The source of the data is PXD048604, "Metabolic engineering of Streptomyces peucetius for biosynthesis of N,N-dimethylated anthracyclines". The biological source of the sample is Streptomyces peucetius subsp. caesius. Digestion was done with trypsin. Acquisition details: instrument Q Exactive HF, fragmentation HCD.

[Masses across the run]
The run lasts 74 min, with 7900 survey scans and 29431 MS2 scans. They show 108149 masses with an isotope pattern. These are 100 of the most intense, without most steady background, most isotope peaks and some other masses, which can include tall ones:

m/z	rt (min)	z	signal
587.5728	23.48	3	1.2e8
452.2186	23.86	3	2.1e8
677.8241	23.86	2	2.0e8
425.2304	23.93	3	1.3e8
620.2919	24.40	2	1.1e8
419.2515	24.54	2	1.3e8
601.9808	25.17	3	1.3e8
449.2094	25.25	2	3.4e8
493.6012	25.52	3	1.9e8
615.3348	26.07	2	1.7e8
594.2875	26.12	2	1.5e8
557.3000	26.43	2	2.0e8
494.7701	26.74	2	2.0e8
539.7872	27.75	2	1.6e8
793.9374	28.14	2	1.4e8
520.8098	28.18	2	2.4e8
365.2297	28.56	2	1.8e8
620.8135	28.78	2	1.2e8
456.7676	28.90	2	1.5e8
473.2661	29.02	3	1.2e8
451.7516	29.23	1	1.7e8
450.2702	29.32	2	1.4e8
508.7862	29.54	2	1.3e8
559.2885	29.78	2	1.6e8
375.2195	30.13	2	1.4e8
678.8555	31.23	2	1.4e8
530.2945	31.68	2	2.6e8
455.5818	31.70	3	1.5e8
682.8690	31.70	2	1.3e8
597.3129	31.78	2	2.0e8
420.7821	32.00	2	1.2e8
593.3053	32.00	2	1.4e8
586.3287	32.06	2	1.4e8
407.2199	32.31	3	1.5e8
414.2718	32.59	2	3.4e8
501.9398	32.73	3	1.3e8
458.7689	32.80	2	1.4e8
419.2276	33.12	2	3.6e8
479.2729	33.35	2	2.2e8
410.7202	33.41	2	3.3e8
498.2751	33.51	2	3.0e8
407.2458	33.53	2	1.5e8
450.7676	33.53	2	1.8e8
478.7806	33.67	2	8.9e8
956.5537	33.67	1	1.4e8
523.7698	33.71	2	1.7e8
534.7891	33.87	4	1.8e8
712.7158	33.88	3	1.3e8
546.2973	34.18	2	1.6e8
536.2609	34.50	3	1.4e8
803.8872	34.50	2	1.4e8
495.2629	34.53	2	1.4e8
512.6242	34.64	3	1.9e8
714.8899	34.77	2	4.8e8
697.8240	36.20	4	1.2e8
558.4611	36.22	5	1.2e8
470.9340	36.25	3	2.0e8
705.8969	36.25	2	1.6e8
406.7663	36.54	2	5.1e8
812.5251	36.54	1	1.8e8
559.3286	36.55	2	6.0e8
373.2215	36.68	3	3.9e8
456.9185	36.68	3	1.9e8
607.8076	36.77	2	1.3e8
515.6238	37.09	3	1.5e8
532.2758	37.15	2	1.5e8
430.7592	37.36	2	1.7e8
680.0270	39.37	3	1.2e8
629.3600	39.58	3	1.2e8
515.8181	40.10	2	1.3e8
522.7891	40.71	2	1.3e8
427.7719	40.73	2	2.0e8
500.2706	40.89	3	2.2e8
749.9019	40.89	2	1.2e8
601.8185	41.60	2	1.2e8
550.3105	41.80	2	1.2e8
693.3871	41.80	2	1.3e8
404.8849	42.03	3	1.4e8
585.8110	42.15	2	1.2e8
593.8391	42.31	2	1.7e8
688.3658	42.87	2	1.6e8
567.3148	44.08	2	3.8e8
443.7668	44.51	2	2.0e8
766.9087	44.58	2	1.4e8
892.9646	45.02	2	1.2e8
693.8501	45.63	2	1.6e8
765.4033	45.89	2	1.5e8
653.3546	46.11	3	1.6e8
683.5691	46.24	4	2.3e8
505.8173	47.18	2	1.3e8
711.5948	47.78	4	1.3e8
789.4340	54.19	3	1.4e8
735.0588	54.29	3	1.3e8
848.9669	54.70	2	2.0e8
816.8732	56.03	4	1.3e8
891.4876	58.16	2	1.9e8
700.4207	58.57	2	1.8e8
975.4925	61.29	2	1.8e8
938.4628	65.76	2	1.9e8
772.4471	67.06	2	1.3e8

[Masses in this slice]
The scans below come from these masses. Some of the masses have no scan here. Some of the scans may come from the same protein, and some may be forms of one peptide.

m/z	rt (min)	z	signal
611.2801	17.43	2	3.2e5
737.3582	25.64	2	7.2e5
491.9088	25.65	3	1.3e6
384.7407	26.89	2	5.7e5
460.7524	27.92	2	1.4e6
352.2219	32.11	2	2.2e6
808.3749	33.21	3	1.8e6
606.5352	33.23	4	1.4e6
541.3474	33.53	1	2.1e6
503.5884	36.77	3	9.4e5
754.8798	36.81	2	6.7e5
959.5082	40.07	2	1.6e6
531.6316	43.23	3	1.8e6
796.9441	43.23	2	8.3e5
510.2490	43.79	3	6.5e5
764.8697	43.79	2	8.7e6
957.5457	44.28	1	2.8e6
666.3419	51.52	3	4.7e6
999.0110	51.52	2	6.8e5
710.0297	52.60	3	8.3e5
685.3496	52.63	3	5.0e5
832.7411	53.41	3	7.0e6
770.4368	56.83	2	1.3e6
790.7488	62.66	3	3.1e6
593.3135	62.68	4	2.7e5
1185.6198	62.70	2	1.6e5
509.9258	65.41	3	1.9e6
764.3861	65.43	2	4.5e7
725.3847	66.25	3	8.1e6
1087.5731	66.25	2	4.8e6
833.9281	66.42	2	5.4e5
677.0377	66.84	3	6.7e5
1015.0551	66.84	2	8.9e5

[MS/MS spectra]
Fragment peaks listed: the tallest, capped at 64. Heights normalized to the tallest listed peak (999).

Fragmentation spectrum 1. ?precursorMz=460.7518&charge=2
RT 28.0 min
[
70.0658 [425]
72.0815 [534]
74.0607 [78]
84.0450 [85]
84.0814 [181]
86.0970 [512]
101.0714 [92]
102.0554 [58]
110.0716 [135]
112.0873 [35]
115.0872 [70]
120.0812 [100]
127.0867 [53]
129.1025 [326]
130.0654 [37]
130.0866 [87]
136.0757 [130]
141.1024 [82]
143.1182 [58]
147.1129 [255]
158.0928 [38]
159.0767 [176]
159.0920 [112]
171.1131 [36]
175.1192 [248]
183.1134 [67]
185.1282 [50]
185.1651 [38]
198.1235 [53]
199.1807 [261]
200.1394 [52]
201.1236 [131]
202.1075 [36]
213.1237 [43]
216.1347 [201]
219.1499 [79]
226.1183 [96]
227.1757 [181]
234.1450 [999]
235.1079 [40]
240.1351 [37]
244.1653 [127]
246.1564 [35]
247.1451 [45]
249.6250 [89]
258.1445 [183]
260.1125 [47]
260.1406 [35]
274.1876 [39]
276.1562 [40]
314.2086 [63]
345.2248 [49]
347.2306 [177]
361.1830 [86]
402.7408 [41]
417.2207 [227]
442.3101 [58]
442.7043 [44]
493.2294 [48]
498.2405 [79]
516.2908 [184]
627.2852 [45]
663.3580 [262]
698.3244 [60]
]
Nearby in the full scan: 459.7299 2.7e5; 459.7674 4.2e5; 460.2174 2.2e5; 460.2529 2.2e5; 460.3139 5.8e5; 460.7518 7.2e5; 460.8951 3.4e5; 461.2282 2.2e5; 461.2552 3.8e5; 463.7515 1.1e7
Fragment assignments: 175.12 = y1 | 246.16 = y2 | 417.22 = y4 | 516.29 = y5 | 663.36 = y6 | 159.08 = b2 | 258.14 = b3 | 158.09 = y1-NH3 | 240.14 = b3-H2O | 74.06 = a1 | 72.08 = V immonium | 112.09 = R-NH3 immonium | 120.08 = F immonium
First choice: TGVFVGNAR, near certain, 99%
Likely co-fragmented peptide: APQVTWAEHGER [z=3] - 361.18 = y3 | 498.24 = y4 | 627.29 = y5 | 698.32 = y6

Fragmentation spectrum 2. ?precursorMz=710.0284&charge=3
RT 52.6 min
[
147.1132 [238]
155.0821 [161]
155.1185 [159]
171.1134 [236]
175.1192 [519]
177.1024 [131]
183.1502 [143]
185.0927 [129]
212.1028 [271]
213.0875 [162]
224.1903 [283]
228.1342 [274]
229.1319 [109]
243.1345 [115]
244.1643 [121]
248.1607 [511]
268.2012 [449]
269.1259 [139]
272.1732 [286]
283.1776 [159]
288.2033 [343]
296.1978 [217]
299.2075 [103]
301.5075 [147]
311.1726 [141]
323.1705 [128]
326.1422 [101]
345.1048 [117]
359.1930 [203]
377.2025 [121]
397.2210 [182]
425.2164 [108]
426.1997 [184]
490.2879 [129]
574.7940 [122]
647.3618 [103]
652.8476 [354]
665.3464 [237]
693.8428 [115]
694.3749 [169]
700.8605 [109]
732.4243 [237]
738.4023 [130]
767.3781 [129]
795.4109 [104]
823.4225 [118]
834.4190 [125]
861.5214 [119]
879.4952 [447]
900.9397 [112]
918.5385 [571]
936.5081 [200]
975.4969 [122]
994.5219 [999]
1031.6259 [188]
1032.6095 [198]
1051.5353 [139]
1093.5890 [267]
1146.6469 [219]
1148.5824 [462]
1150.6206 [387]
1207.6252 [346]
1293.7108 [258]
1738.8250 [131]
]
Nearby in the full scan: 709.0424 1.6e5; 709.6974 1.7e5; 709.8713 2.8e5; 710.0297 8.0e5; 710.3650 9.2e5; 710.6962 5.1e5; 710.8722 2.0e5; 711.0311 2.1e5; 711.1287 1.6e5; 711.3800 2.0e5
Fragment assignments: 175.12 = y1 | 861.52 = y8 | 918.54 = y9 | 1031.63 = y10 | 1146.65 = y11 | 1293.71 = y12 | 647.36 = y12++ | 900.94 = y16++ | 171.11 = b2 | 228.13 = b3 | 834.42 = y15-H2O++
First choice: AVGVDDNYFDLGGTSLSIKR picked at isotope +1, very likely, 90%

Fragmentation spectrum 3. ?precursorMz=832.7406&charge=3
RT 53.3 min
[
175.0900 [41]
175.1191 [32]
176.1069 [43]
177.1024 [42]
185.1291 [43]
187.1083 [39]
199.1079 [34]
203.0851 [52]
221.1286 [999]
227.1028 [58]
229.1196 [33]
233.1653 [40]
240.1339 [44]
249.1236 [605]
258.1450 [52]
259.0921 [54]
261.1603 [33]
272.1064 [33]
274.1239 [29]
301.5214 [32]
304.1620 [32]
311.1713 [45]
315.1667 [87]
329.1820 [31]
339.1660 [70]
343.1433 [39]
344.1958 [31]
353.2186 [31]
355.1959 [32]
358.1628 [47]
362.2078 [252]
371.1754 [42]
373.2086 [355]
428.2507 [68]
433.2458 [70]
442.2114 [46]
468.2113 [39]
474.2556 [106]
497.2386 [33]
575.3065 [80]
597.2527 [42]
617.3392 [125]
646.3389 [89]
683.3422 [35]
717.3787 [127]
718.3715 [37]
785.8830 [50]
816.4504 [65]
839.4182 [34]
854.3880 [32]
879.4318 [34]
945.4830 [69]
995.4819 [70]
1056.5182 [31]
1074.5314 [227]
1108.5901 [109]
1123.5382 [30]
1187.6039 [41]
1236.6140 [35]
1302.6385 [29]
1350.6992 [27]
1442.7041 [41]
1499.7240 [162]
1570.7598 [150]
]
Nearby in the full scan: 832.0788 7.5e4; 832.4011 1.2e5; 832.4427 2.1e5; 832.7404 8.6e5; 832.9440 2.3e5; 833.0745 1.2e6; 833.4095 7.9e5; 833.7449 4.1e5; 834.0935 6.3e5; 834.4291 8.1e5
Fragment assignments: none
First choice: unknown

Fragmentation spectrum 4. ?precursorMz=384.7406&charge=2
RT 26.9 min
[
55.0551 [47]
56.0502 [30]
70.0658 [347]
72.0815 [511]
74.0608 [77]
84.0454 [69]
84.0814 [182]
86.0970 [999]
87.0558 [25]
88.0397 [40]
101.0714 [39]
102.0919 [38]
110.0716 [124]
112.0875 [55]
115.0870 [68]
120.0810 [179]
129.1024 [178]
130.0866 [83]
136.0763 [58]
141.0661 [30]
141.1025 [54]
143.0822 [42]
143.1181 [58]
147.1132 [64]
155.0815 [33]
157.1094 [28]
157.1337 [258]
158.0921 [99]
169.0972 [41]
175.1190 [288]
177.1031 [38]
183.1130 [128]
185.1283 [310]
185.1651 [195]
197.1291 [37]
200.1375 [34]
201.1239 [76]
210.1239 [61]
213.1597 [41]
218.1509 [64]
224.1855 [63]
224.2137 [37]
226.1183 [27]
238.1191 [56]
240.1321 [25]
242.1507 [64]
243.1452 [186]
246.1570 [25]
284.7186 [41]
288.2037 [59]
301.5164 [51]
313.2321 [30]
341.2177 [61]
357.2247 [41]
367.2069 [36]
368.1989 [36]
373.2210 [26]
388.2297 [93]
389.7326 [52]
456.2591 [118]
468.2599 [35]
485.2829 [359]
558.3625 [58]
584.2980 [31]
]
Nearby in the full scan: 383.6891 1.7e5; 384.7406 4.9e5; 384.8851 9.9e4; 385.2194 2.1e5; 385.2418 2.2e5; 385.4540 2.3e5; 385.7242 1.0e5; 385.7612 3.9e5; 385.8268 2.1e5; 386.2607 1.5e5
Fragment assignments: 175.12 = y1 | 246.16 = y2 | 388.23 = y4 | 485.28 = y5 | 243.15 = y5++ | 185.13 = b2 | 157.11 = y1-H2O | 158.09 = y1-NH3 | 468.26 = y5-NH3 | 157.13 = a2 | 115.09 = internal AA-CO | 141.10 = internal PA-CO | 143.08 = internal AA | 169.10 = internal PA | 185.17 = internal LV-CO | 197.13 = internal VP | 213.16 = internal LV | 240.13 = internal PAA | 70.07 = P immonium | 72.08 = V immonium | 86.10 = L/I immonium | 112.09 = R-NH3 immonium
First choice: ALVPAAAR, likely, 65%

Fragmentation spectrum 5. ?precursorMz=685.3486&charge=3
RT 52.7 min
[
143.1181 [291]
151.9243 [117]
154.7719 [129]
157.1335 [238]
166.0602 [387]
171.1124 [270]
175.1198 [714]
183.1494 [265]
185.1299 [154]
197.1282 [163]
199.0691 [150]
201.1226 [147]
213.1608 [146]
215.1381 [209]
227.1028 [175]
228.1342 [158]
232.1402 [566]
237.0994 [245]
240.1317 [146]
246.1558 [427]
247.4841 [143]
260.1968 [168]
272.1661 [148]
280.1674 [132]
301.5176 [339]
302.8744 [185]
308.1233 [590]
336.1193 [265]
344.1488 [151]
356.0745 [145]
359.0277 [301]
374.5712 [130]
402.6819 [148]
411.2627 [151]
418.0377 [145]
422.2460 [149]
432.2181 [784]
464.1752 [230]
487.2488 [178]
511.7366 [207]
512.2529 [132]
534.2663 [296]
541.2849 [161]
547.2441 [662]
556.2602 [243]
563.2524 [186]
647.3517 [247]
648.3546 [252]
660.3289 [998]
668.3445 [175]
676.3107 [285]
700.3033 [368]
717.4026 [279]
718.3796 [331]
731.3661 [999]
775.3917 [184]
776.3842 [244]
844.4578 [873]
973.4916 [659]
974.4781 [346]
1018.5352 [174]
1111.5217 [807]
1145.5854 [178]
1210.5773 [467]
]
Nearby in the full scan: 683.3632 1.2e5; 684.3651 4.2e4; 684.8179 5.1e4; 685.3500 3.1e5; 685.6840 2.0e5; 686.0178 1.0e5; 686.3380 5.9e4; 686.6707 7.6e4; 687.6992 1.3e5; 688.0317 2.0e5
Fragment assignments: 175.12 = y1 | 232.14 = y2 | 432.22 = y4 | 547.24 = y5 | 660.33 = y6 | 731.37 = y7 | 844.46 = y8 | 336.12 = b2 | 464.18 = b3 | 563.25 = b4 | 700.30 = b5 | 1111.52 = b10 | 556.26 = b10++ | 1210.58 = b11 | 511.74 = b9-H2O++ | 308.12 = a2 | 143.12 = internal VA-CO | 157.13 = internal LA-CO | 171.11 = internal VA | 185.13 = internal LA | 213.16 = internal VL | 228.13 = internal QV
First choice: (+57.02)-DYQVHPGSVAVLALDAEGR, likely, 65%; D(+57.02)YQVHPGSVAVLALDAEGR, long shot, 5%

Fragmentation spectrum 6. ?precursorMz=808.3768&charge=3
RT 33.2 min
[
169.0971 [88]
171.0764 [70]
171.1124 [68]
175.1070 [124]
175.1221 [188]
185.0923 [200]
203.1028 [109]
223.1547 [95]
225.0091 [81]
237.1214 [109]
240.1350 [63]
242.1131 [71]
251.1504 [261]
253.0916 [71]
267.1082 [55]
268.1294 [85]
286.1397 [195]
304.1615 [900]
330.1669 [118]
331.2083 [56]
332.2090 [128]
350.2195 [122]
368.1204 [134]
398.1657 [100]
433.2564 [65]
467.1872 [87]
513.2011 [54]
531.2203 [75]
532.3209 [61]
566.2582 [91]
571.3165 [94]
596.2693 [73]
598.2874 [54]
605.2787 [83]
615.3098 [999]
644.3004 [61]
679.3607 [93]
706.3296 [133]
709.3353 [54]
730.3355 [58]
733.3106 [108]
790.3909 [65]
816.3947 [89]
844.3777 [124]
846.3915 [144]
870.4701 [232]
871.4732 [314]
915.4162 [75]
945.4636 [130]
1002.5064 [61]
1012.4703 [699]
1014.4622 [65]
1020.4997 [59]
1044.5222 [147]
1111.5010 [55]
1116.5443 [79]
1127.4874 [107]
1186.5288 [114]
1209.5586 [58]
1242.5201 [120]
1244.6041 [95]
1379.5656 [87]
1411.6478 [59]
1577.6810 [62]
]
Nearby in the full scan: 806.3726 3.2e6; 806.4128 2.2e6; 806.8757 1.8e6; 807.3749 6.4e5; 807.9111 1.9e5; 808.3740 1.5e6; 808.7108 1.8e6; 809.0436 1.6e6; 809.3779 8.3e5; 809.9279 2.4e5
Fragment assignments: 175.12 = y1 | 304.16 = y2 | 615.31 = y5 | 730.34 = y6 | 844.38 = y7 | 915.42 = y8 | 1012.47 = y9 | 1127.49 = y10 | 1242.52 = y11 | 1379.57 = y12 | 203.10 = b2 | 733.31 = b6 | 846.39 = b7 | 945.46 = b8 | 1044.52 = b9 | 1411.65 = b12 | 706.33 = b12++ | 598.29 = y5-NH3 | 185.09 = b2-H2O | 286.14 = b3-H2O | 175.11 = a2 | 169.10 = internal PA | 223.15 = internal HI-CO | 251.15 = internal HI | 253.09 = internal HD | 267.11 = internal EH | 350.22 = internal HIV | 368.12 = internal HDD | 398.17 = internal DPAN | 467.19 = internal VHDD | 531.22 = internal TYEH
First choice: TTTYEHIVVHDDPANDPVDER, near certain, 99%

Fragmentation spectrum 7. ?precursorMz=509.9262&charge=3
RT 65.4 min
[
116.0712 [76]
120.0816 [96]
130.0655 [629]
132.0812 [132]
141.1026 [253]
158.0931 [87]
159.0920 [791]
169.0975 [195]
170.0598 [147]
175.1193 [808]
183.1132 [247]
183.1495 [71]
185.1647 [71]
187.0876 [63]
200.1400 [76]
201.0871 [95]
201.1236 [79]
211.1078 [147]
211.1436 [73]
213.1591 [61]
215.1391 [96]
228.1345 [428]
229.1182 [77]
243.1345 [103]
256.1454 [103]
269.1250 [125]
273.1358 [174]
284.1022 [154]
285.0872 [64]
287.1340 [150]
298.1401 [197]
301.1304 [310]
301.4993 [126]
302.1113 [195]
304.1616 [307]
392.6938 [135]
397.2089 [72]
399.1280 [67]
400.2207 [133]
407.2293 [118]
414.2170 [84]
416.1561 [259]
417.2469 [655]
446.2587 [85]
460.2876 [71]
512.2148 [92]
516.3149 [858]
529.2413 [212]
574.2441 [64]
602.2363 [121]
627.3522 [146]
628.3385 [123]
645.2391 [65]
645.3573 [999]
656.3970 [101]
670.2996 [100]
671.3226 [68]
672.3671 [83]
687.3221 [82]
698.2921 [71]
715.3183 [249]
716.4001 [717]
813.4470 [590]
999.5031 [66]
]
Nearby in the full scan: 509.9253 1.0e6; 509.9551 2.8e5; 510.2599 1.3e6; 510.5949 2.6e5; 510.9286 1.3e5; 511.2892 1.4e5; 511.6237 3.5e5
Fragment assignments: 175.12 = y1 | 304.16 = y2 | 417.25 = y3 | 516.31 = y4 | 645.36 = y5 | 716.40 = y6 | 813.45 = y7 | 407.23 = y7++ | 228.13 = b2 | 414.22 = b3 | 529.24 = b4 | 715.32 = b5 | 158.09 = y1-NH3 | 287.13 = y2-NH3 | 400.22 = y3-NH3 | 627.35 = y5-H2O | 211.11 = b2-NH3 | 512.21 = b4-NH3 | 698.29 = b5-NH3 | 200.14 = a2 | 687.32 = a5 | 141.10 = internal PA-CO | 169.10 = internal PA | 185.16 = internal VL-CO | 201.09 = internal AE | 201.12 = internal EV-CO | 213.16 = internal VL | 215.14 = internal LE-CO | 229.12 = internal EV | 243.13 = internal LE | 273.14 = internal NW-CO | 298.14 = internal PAE | 301.13 = internal NW | 302.11 = internal WD | 397.21 = internal PAEV | 416.16 = internal NWD | 602.24 = internal NWDW | 159.09 = W immonium
First choice: INWDWPAEVLER, near certain, 99%

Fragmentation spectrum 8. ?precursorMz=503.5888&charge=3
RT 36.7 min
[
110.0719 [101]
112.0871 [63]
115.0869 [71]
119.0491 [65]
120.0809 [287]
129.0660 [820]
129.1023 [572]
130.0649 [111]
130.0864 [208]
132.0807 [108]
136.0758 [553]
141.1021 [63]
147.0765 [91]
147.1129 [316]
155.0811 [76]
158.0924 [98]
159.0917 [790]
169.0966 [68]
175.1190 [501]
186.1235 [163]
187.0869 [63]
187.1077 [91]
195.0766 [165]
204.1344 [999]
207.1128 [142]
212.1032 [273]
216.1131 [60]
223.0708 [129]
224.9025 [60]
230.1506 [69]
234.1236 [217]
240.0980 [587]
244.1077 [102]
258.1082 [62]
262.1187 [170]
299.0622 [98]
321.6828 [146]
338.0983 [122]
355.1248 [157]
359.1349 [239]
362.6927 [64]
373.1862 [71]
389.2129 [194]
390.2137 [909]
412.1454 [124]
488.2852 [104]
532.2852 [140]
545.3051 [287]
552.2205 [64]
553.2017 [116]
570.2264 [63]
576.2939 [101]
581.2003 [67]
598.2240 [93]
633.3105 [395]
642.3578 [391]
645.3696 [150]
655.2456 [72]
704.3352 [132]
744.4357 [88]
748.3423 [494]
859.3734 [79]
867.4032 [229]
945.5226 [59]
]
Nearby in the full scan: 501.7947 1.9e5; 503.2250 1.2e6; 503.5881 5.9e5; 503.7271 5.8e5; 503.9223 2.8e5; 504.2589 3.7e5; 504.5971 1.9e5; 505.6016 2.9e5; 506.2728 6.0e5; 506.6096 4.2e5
Fragment assignments: 175.12 = y1 | 389.21 = y3 | 488.29 = y4 | 545.31 = y5 | 642.36 = y6 | 321.68 = y6++ | 867.40 = b7 | 158.09 = y1-NH3 | 207.11 = a2 | 112.09 = R-NH3 immonium | 120.08 = F immonium | 136.08 = Y immonium
First choice: YADRFVDPGVVDR, very likely, 90%

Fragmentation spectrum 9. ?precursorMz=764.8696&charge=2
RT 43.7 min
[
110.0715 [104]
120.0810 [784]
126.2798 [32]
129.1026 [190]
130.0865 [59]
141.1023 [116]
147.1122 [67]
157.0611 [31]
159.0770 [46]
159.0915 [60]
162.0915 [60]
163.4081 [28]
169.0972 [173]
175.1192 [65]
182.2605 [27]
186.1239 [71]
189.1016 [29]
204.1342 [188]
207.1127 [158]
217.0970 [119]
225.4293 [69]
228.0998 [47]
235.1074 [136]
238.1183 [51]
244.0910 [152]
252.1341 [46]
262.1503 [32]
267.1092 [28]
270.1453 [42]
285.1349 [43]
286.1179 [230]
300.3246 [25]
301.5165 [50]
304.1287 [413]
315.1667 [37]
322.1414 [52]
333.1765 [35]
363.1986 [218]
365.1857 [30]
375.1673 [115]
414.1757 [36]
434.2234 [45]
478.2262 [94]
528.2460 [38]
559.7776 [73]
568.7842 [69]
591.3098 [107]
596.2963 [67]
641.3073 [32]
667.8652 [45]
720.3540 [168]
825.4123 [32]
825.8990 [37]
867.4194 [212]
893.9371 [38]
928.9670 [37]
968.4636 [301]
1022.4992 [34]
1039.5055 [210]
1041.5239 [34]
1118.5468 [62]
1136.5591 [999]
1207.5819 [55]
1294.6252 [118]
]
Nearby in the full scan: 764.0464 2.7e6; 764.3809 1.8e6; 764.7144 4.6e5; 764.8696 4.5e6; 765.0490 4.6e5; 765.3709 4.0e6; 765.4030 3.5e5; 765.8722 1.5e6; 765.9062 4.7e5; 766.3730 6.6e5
Fragment assignments: 175.12 = y1 | 262.15 = y2 | 363.20 = y3 | 478.23 = y4 | 591.31 = y5 | 720.35 = y6 | 867.42 = y7 | 968.46 = y8 | 1039.51 = y9 | 1136.56 = y10 | 568.78 = y10++ | 1294.63 = y12 | 235.11 = b2 | 322.14 = b3 | 1118.55 = y10-H2O | 559.78 = y10-H2O++ | 217.10 = b2-H2O | 304.13 = b3-H2O | 375.17 = b4-H2O | 207.11 = a2 | 141.10 = internal AP-CO | 159.08 = internal SA | 169.10 = internal AP | 252.13 = internal PAT-H2O | 270.15 = internal PAT | 120.08 = F immonium
First choice: FSSAPATFELDTSR, near certain, 99%
Likely co-fragmented peptide: GDALFHEGEPGDRLYVVTEGK [z=3] - 147.11 = y1 | 204.13 = y2 | 244.09 = b3 | 333.18 = y3 | 434.22 = y4 | 641.31 = b6

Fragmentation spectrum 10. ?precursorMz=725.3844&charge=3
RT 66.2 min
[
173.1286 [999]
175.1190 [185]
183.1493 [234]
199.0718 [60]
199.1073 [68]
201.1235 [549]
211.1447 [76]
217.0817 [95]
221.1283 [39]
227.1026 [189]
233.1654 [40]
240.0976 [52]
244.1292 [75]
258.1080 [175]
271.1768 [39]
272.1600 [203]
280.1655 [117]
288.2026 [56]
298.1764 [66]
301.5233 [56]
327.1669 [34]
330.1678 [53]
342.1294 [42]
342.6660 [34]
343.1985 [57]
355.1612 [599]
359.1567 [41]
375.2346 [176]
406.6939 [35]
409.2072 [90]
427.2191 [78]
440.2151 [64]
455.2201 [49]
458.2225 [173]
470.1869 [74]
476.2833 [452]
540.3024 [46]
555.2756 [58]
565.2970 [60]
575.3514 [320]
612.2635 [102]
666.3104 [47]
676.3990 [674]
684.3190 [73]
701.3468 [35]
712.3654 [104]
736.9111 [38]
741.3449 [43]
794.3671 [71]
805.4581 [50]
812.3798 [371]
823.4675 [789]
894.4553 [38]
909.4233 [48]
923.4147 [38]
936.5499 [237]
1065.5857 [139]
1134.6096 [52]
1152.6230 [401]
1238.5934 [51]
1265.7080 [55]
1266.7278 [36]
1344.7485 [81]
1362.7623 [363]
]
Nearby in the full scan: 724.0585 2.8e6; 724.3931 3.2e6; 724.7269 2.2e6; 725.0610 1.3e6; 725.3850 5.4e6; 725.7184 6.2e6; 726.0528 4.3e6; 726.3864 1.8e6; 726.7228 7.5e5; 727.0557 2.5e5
Fragment assignments: 175.12 = y1 | 288.20 = y2 | 375.23 = y3 | 476.28 = y4 | 575.35 = y5 | 676.40 = y6 | 823.47 = y7 | 936.55 = y8 | 1065.59 = y9 | 1152.62 = y10 | 1265.71 = y11 | 1362.76 = y12 | 201.12 = b2 | 272.16 = b3 | 343.20 = b4 | 458.22 = b5 | 555.28 = b6 | 684.32 = b7 | 812.38 = b8 | 909.42 = b9 | 1238.59 = b12 | 271.18 = y2-NH3 | 805.46 = y7-H2O | 1134.61 = y10-H2O | 1344.75 = y12-H2O | 736.91 = y13-H2O++ | 440.22 = b5-H2O | 666.31 = b7-H2O | 794.37 = b8-H2O | 173.13 = a2 | 183.15 = internal PL-CO | 199.07 = internal SE-H2O | 199.11 = internal PE-CO | 211.14 = internal PL | 217.08 = internal SE | 227.10 = internal PE | 240.10 = internal EQ-H2O | 258.11 = internal EQ | 280.17 = internal PLS-H2O | 298.18 = internal PLS | 330.17 = internal LSE | 342.13 = internal DPE | 355.16 = internal PEQ | 427.22 = internal PLSE | 470.19 = internal DPEQ | 540.30 = internal PLSEL | 565.30 = internal PEQPL
First choice: TVAADPEQPLSELFTVTSLR, near certain, 99%

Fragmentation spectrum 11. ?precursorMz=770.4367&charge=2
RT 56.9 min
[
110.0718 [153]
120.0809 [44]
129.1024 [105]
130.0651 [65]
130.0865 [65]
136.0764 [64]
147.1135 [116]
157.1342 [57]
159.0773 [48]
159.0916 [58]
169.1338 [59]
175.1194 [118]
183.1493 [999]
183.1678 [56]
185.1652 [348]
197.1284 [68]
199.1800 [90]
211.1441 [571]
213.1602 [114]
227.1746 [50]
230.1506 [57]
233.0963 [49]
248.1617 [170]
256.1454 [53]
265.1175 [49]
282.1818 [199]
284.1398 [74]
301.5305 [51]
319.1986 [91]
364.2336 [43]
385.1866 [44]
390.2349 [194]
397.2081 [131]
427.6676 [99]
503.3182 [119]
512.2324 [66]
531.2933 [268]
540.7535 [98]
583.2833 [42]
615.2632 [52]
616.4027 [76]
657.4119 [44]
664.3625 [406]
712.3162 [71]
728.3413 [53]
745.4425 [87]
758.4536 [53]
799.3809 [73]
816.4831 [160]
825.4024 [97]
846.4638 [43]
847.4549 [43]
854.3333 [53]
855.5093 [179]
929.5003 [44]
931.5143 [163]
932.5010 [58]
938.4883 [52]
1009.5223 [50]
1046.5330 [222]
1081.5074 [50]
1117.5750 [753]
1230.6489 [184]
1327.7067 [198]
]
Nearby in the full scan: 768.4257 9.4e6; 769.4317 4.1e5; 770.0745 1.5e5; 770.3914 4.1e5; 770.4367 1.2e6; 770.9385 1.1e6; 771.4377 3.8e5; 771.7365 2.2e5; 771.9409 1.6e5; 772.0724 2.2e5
Fragment assignments: 147.11 = y1 | 248.16 = y2 | 319.20 = y3 | 390.23 = y4 | 503.32 = y5 | 616.40 = y6 | 745.44 = y7 | 816.48 = y8 | 931.51 = y9 | 1046.53 = y10 | 1117.58 = y11 | 1230.65 = y12 | 1327.71 = y13 | 664.36 = y13++ | 213.16 = b2 | 129.10 = y1-H2O | 130.09 = y1-NH3 | 230.15 = y2-H2O | 185.17 = a2 | 169.13 = internal VP-CO | 183.15 = internal PL-CO | 197.13 = internal VP | 199.18 = internal LL-CO | 211.14 = internal PL | 227.17 = internal LL | 282.18 = internal PLA | 397.21 = internal PLAD | 512.23 = internal PLADD
First choice: IVPLADDAELLAATK, near certain, 99%

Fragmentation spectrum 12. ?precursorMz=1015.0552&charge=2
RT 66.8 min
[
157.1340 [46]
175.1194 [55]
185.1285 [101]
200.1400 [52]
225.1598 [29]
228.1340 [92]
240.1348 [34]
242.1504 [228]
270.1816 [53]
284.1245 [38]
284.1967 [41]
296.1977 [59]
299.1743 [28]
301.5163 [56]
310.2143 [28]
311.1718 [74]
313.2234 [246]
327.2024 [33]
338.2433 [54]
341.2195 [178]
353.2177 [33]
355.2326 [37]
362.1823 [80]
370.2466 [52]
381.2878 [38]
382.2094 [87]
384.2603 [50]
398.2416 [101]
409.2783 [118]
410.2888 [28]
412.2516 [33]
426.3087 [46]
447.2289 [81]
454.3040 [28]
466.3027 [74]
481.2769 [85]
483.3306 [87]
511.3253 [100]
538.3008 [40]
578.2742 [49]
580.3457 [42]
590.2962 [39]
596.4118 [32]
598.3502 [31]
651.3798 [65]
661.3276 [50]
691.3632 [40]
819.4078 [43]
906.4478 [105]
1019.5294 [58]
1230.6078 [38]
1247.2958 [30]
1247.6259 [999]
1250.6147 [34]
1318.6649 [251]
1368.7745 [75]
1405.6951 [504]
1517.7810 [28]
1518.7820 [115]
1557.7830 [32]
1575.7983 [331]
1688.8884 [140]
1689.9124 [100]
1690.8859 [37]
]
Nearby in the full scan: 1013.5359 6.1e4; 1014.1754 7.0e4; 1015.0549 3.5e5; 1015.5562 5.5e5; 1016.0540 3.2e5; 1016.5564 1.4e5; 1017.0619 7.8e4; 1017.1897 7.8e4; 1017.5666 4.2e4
Fragment assignments: 175.12 = y1 | 447.23 = y4 | 578.27 = y5 | 691.36 = y6 | 906.45 = y8 | 1019.53 = y9 | 1247.63 = y11 | 1318.66 = y12 | 1405.70 = y13 | 1518.78 = y14 | 1575.80 = y15 | 1688.89 = y16 | 185.13 = b2 | 242.15 = b3 | 341.22 = b4 | 454.30 = b5 | 511.33 = b6 | 1230.61 = y11-NH3 | 1557.78 = y15-H2O | 157.13 = a2 | 313.22 = a4 | 426.31 = a5 | 483.33 = a6 | 228.13 = internal AGV | 270.18 = internal GVL | 284.20 = internal LGL | 327.20 = internal GVLG
First choice: LAGVLGLSAPMLSQLMSGQR, near certain, 99%

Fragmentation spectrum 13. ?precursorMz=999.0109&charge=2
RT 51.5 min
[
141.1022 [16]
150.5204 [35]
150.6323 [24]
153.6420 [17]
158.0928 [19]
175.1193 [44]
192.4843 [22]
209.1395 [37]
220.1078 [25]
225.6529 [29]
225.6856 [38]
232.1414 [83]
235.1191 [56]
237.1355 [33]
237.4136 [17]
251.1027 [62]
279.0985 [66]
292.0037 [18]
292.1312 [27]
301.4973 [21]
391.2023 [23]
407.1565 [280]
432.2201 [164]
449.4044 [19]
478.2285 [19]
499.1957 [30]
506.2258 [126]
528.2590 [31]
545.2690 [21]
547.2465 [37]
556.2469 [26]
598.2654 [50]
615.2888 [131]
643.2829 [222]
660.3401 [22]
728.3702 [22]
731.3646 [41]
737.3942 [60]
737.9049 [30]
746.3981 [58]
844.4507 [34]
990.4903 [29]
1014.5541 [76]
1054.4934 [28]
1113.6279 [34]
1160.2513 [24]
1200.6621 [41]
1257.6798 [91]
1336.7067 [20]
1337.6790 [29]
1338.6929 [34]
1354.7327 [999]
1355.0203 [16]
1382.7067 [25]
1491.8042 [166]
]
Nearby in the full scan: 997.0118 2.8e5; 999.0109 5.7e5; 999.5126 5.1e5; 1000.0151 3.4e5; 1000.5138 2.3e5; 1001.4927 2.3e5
Fragment assignments: 175.12 = y1 | 232.14 = y2 | 432.22 = y4 | 547.25 = y5 | 660.34 = y6 | 731.36 = y7 | 844.45 = y8 | 1014.55 = y10 | 1113.63 = y11 | 1200.66 = y12 | 1257.68 = y13 | 1354.73 = y14 | 1491.80 = y15 | 746.40 = y15++ | 279.10 = b2 | 407.16 = b3 | 506.23 = b4 | 643.28 = b5 | 1054.49 = b10 | 1337.68 = b13 | 158.09 = y1-NH3 | 1336.71 = y14-H2O | 737.39 = y15-H2O++ | 251.10 = a2 | 478.23 = a4 | 615.29 = a5 | 990.49 = prec-NH3++ | 209.14 = internal VH-CO | 235.12 = internal HP | 237.14 = internal VH | 292.13 = internal YQ | 528.26 = internal YQVH | 1338.69 = b13 13C
First choice: DYQVHPGSVAVLALDAEGR, near certain, 99%

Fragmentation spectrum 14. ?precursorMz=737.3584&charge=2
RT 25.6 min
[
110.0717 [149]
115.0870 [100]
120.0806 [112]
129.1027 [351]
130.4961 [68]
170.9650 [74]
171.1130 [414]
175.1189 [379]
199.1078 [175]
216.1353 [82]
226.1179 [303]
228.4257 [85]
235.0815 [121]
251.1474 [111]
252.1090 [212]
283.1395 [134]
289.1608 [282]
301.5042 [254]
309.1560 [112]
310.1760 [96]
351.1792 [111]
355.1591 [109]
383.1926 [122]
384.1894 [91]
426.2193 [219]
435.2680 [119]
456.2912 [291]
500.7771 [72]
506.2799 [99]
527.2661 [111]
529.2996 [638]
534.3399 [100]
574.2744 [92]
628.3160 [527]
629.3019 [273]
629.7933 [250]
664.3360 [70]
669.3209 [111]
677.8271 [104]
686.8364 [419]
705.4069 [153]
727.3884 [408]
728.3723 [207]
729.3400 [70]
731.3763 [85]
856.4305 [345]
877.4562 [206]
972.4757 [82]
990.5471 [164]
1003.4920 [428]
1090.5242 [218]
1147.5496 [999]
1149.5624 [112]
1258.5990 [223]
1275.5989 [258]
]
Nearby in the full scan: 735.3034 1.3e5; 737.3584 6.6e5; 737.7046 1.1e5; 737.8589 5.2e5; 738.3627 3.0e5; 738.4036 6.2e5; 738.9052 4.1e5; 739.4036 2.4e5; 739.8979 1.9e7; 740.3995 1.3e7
Fragment assignments: 175.12 = y1 | 289.16 = y3 | 426.22 = y4 | 527.27 = y5 | 628.32 = y6 | 727.39 = y7 | 856.43 = y8 | 1003.49 = y9 | 1090.52 = y10 | 1147.55 = y11 | 574.27 = y11++ | 1275.60 = y12 | 686.84 = y13++ | 199.11 = b2 | 384.19 = b4 | 1258.60 = y12-NH3 | 629.30 = y12-H2O++ | 629.79 = y12-NH3++ | 677.83 = y13-H2O++ | 309.16 = b3-H2O | 171.11 = a2 | 226.12 = internal PQ | 252.11 = internal HGG | 283.14 = internal PQG | 110.07 = H immonium | 120.08 = F immonium
First choice: TPQGSFEVTTHGGR, near certain, 99%

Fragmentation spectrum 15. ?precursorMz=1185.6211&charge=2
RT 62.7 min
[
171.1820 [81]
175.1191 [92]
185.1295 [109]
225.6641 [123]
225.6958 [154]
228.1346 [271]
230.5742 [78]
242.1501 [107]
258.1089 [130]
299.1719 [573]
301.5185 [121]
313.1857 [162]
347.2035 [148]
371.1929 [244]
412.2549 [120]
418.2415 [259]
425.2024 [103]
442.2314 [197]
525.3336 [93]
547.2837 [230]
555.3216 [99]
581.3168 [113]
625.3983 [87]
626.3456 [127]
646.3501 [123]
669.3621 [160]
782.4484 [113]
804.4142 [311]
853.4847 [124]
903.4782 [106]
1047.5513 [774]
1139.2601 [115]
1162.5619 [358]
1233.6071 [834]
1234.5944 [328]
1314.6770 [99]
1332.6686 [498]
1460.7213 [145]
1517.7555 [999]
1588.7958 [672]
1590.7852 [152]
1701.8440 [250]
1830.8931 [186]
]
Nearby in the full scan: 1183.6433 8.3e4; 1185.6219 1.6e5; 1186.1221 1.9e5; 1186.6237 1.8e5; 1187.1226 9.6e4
Fragment assignments: 175.12 = y1 | 347.20 = y3 | 418.24 = y4 | 547.28 = y5 | 646.35 = y6 | 804.41 = y8 | 903.48 = y9 | 1047.55 = y11 | 1162.56 = y12 | 1233.61 = y13 | 1332.67 = y14 | 1460.72 = y15 | 1517.76 = y16 | 1588.80 = y17 | 1701.84 = y18 | 1830.89 = y19 | 228.13 = b2 | 299.17 = b3 | 412.25 = b4 | 669.36 = b6 | 782.45 = b7 | 853.48 = b8 | 1314.68 = y14-H2O | 185.13 = internal AL | 242.15 = internal LQ | 258.11 = internal QE | 313.19 = internal QAL | 371.19 = internal LQE | 442.23 = internal ALQE
First choice: VQALQELAGQVADGSVSAVEATAR, near certain, 99%

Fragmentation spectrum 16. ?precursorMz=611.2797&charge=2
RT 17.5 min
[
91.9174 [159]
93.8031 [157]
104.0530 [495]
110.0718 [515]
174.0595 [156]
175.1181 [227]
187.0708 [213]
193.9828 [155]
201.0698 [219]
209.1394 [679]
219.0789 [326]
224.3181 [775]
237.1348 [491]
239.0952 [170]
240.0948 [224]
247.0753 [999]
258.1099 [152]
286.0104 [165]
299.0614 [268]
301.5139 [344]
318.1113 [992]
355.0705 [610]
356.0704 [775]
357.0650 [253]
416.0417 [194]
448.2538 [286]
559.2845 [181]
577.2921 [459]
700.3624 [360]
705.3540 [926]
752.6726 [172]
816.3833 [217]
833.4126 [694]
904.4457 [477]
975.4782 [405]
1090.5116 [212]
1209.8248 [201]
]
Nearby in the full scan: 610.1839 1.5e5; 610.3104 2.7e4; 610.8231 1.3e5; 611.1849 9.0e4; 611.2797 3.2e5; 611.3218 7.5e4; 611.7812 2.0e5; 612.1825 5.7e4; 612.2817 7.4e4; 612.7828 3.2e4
Fragment assignments: 175.12 = y1 | 448.25 = y4 | 577.29 = y5 | 705.35 = y6 | 833.41 = y7 | 904.45 = y8 | 975.48 = y9 | 1090.51 = y10 | 247.08 = b2 | 318.11 = b3 | 559.28 = y5-H2O | 816.38 = y7-NH3 | 219.08 = a2 | 187.07 = internal DA | 258.11 = internal QE | 104.05 = M immonium
First choice: MDAAQQETTAR, near certain, 99%

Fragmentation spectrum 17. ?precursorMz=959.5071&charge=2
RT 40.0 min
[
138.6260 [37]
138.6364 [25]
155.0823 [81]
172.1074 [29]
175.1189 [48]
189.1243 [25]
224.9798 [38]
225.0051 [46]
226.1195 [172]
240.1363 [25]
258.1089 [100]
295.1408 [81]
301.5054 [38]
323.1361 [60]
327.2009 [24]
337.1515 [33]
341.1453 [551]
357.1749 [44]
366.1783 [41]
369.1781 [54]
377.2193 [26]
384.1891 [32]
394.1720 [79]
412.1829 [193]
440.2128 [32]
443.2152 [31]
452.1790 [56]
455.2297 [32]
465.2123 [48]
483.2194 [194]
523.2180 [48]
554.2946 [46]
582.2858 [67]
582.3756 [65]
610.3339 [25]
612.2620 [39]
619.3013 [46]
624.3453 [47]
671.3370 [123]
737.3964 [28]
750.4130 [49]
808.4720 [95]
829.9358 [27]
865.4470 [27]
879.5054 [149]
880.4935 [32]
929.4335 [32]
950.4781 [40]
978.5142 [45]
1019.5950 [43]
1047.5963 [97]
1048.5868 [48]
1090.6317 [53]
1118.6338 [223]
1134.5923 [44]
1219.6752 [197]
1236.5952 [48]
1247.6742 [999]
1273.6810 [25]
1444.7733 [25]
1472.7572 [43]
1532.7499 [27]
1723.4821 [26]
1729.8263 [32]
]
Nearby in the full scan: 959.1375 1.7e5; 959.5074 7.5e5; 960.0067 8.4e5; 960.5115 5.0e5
Fragment assignments: 189.12 = y2 | 671.34 = y8 | 327.20 = b4 | 582.38 = b6 | 808.47 = b8 | 879.51 = b9 | 1047.60 = b11 | 1118.63 = b12 | 1247.67 = b13 | 624.35 = b13++ | 829.94 = b18++ | 865.45 = b19++ | 1019.60 = a11 | 1090.63 = a12 | 1219.68 = a13 | 226.12 = internal PGA | 240.14 = internal APA | 258.11 = internal ADA | 341.15 = internal PGAD | 357.17 = internal DAAV | 369.18 = internal EAPA | 412.18 = internal PGADA | 483.22 = internal PGADAA
First choice: LGVGVRPEAPAAEPGADAAVA, near certain, 99%

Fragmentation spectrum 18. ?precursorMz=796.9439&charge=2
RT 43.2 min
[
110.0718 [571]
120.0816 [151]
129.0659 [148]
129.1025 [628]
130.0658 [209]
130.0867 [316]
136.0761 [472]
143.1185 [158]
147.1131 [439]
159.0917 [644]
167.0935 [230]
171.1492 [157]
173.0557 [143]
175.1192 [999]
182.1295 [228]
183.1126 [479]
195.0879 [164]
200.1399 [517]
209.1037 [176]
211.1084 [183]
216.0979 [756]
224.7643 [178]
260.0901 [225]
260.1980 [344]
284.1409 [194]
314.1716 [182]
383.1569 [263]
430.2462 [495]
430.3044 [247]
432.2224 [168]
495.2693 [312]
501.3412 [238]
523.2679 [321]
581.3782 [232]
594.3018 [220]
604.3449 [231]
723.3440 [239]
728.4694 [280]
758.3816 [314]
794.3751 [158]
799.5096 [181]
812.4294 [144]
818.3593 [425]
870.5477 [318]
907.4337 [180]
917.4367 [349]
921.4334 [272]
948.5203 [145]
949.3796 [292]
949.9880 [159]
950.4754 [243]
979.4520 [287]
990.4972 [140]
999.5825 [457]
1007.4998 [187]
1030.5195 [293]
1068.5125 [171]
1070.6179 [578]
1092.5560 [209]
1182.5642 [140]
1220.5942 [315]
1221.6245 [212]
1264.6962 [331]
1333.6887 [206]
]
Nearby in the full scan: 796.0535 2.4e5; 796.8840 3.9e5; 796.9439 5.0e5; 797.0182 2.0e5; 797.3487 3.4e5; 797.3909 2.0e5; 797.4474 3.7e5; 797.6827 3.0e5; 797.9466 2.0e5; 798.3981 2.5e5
Fragment assignments: 147.11 = y1 | 260.20 = y2 | 430.30 = y4 | 501.34 = y5 | 728.47 = y8 | 799.51 = y9 | 870.55 = y10 | 999.58 = y11 | 1070.62 = y12 | 604.34 = y13++ | 1264.70 = y14 | 216.10 = b2 | 523.27 = b5 | 594.30 = b6 | 723.34 = b7 | 794.38 = b8 | 979.45 = b11 | 1092.56 = b12 | 1220.59 = b14 | 1333.69 = b15 | 129.10 = y1-H2O | 130.09 = y1-NH3 | 495.27 = a5 | 110.07 = H immonium
First choice: TNIGHAEAAGGIAGLIK, very likely, 85%; TNIGHAEAAGGLAGLIK, long shot, 15%

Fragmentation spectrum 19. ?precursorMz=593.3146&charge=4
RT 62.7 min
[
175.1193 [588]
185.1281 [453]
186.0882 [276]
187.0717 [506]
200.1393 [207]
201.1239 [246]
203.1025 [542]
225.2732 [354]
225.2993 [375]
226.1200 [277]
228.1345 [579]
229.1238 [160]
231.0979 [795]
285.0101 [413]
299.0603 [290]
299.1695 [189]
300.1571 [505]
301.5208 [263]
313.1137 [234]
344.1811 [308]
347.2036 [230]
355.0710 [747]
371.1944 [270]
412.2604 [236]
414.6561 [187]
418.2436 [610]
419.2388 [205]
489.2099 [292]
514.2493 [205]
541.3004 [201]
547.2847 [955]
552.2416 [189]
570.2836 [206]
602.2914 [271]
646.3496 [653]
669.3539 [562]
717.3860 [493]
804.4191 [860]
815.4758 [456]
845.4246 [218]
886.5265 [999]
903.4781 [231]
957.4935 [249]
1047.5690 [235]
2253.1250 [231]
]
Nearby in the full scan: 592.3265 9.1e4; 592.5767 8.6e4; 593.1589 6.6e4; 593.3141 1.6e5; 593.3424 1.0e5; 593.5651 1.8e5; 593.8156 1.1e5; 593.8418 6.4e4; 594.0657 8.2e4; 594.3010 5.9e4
The same neutral mass as scan 15, at another charge and at about the same time. Shared peaks include that scan's b6, y1, y3, y4, y5, y6, y8 and y9.
Fragment assignments: 175.12 = y1 | 347.20 = y3 | 418.24 = y4 | 547.28 = y5 | 646.35 = y6 | 717.39 = y7 | 804.42 = y8 | 903.48 = y9 | 228.13 = b2 | 299.17 = b3 | 412.26 = b4 | 669.35 = b6 | 2253.13 = y23-H2O | 200.14 = a2 | 300.16 = internal AVE | 371.19 = internal LQE
First choice: VQALQELAGQVADGSVSAVEATAR, near certain, 99%

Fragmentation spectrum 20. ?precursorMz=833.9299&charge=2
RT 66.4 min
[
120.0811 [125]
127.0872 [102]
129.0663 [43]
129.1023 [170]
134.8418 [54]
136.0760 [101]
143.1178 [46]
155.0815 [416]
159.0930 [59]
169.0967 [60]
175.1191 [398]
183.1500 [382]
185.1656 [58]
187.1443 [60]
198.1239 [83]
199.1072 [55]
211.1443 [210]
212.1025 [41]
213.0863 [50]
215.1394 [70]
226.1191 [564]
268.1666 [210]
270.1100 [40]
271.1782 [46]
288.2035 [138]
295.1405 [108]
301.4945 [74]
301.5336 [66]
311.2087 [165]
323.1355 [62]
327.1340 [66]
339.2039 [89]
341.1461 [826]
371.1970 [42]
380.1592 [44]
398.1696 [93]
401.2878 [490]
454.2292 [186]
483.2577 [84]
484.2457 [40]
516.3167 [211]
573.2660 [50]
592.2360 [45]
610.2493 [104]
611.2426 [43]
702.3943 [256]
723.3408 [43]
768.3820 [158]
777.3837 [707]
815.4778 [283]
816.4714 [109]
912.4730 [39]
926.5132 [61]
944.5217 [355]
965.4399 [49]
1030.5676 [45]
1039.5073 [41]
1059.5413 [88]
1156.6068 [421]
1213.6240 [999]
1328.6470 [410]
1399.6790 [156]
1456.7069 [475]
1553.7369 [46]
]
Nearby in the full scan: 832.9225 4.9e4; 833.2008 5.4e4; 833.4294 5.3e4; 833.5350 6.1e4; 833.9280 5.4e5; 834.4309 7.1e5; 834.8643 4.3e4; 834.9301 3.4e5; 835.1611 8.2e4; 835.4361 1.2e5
Fragment assignments: 175.12 = y1 | 288.20 = y2 | 401.29 = y3 | 516.32 = y4 | 702.39 = y5 | 815.48 = y6 | 944.52 = y7 | 1059.54 = y8 | 1156.61 = y9 | 1213.62 = y10 | 1328.65 = y11 | 1399.68 = y12 | 1456.71 = y13 | 777.38 = y14++ | 211.14 = b2 | 268.17 = b3 | 339.20 = b4 | 454.23 = b5 | 723.34 = b8 | 271.18 = y2-NH3 | 926.51 = y7-H2O | 768.38 = y14-H2O++ | 183.15 = a2 | 311.21 = a4 | 127.09 = internal PG-CO | 129.07 = internal GA | 155.08 = internal PG | 213.09 = internal PD | 226.12 = internal PGA | 270.11 = internal DGP | 341.15 = internal PGAD | 398.17 = internal PGADG | 159.09 = W immonium
First choice: LPGADGPDELWDLLR, near certain, 99%

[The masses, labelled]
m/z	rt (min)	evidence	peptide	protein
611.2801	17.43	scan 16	MDAAQQETTAR	DNA-binding protein (A0ABY6I8H5)
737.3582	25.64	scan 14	TPQGSFEVTTHGGR	-
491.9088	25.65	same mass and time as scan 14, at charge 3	TPQGSFEVTTHGGR	-
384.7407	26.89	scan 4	ALVPAAAR (uncertain)	-
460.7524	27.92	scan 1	TGVFVGNAR	Phosphopantetheine-binding protein (A0ABY6IK46)
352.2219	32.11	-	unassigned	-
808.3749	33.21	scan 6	TTTYEHIVVHDDPANDPVDER	-
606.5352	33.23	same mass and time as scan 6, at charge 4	TTTYEHIVVHDDPANDPVDER	-
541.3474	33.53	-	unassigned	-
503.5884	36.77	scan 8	YADRFVDPGVVDR	-
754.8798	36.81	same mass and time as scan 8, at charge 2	YADRFVDPGVVDR	-
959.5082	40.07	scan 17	LGVGVRPEAPAAEPGADAAVA	-
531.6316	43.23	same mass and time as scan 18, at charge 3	TNIGHAEAAGGIAGLIK	Phosphopantetheine-binding protein (A0ABY6IK46)
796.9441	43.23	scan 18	TNIGHAEAAGGIAGLIK	Phosphopantetheine-binding protein (A0ABY6IK46)
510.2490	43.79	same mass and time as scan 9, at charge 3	FSSAPATFELDTSR	-
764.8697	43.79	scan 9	FSSAPATFELDTSR	-
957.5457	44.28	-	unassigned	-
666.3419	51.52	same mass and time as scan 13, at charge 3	DYQVHPGSVAVLALDAEGR	-
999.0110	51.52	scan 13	DYQVHPGSVAVLALDAEGR	-
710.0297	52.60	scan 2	AVGVDDNYFDLGGTSLSIKR picked at isotope +1	-
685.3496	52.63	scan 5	(+57.02)-DYQVHPGSVAVLALDAEGR (uncertain)	-
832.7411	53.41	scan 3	unassigned	-
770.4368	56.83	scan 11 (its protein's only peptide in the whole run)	IVPLADDAELLAATK	Uroporphyrinogen-III synthase (A0ABY6I6M6) (rests on one peptide)
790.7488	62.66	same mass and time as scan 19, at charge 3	VQALQELAGQVADGSVSAVEATAR	DNA-binding protein (A0ABY6I8H5)
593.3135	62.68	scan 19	VQALQELAGQVADGSVSAVEATAR	DNA-binding protein (A0ABY6I8H5)
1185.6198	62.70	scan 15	VQALQELAGQVADGSVSAVEATAR	DNA-binding protein (A0ABY6I8H5)
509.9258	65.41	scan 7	INWDWPAEVLER	-
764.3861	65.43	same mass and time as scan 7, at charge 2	INWDWPAEVLER	-
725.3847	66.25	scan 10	TVAADPEQPLSELFTVTSLR	-
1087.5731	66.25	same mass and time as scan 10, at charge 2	TVAADPEQPLSELFTVTSLR	-
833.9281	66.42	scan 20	LPGADGPDELWDLLR	Phosphopantetheine-binding protein (A0ABY6IK46)
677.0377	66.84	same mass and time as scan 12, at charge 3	LAGVLGLSAPMLSQLMSGQR	DNA-binding protein (A0ABY6I8H5)
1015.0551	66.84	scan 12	LAGVLGLSAPMLSQLMSGQR	DNA-binding protein (A0ABY6I8H5)

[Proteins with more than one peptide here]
- Scans 1, 18 and 20: 3 peptides of Phosphopantetheine-binding protein (OGH68_34515, A0ABY6IK46). These scans cover residues 21-35, 123-131 and 351-367 of its 653 residues.
- Scans 12, 15, 16 and 19: 3 peptides of DNA-binding protein (OGH68_18700, A0ABY6I8H5). These scans cover residues 1-11, 42-61 and 73-96 of its 182 residues.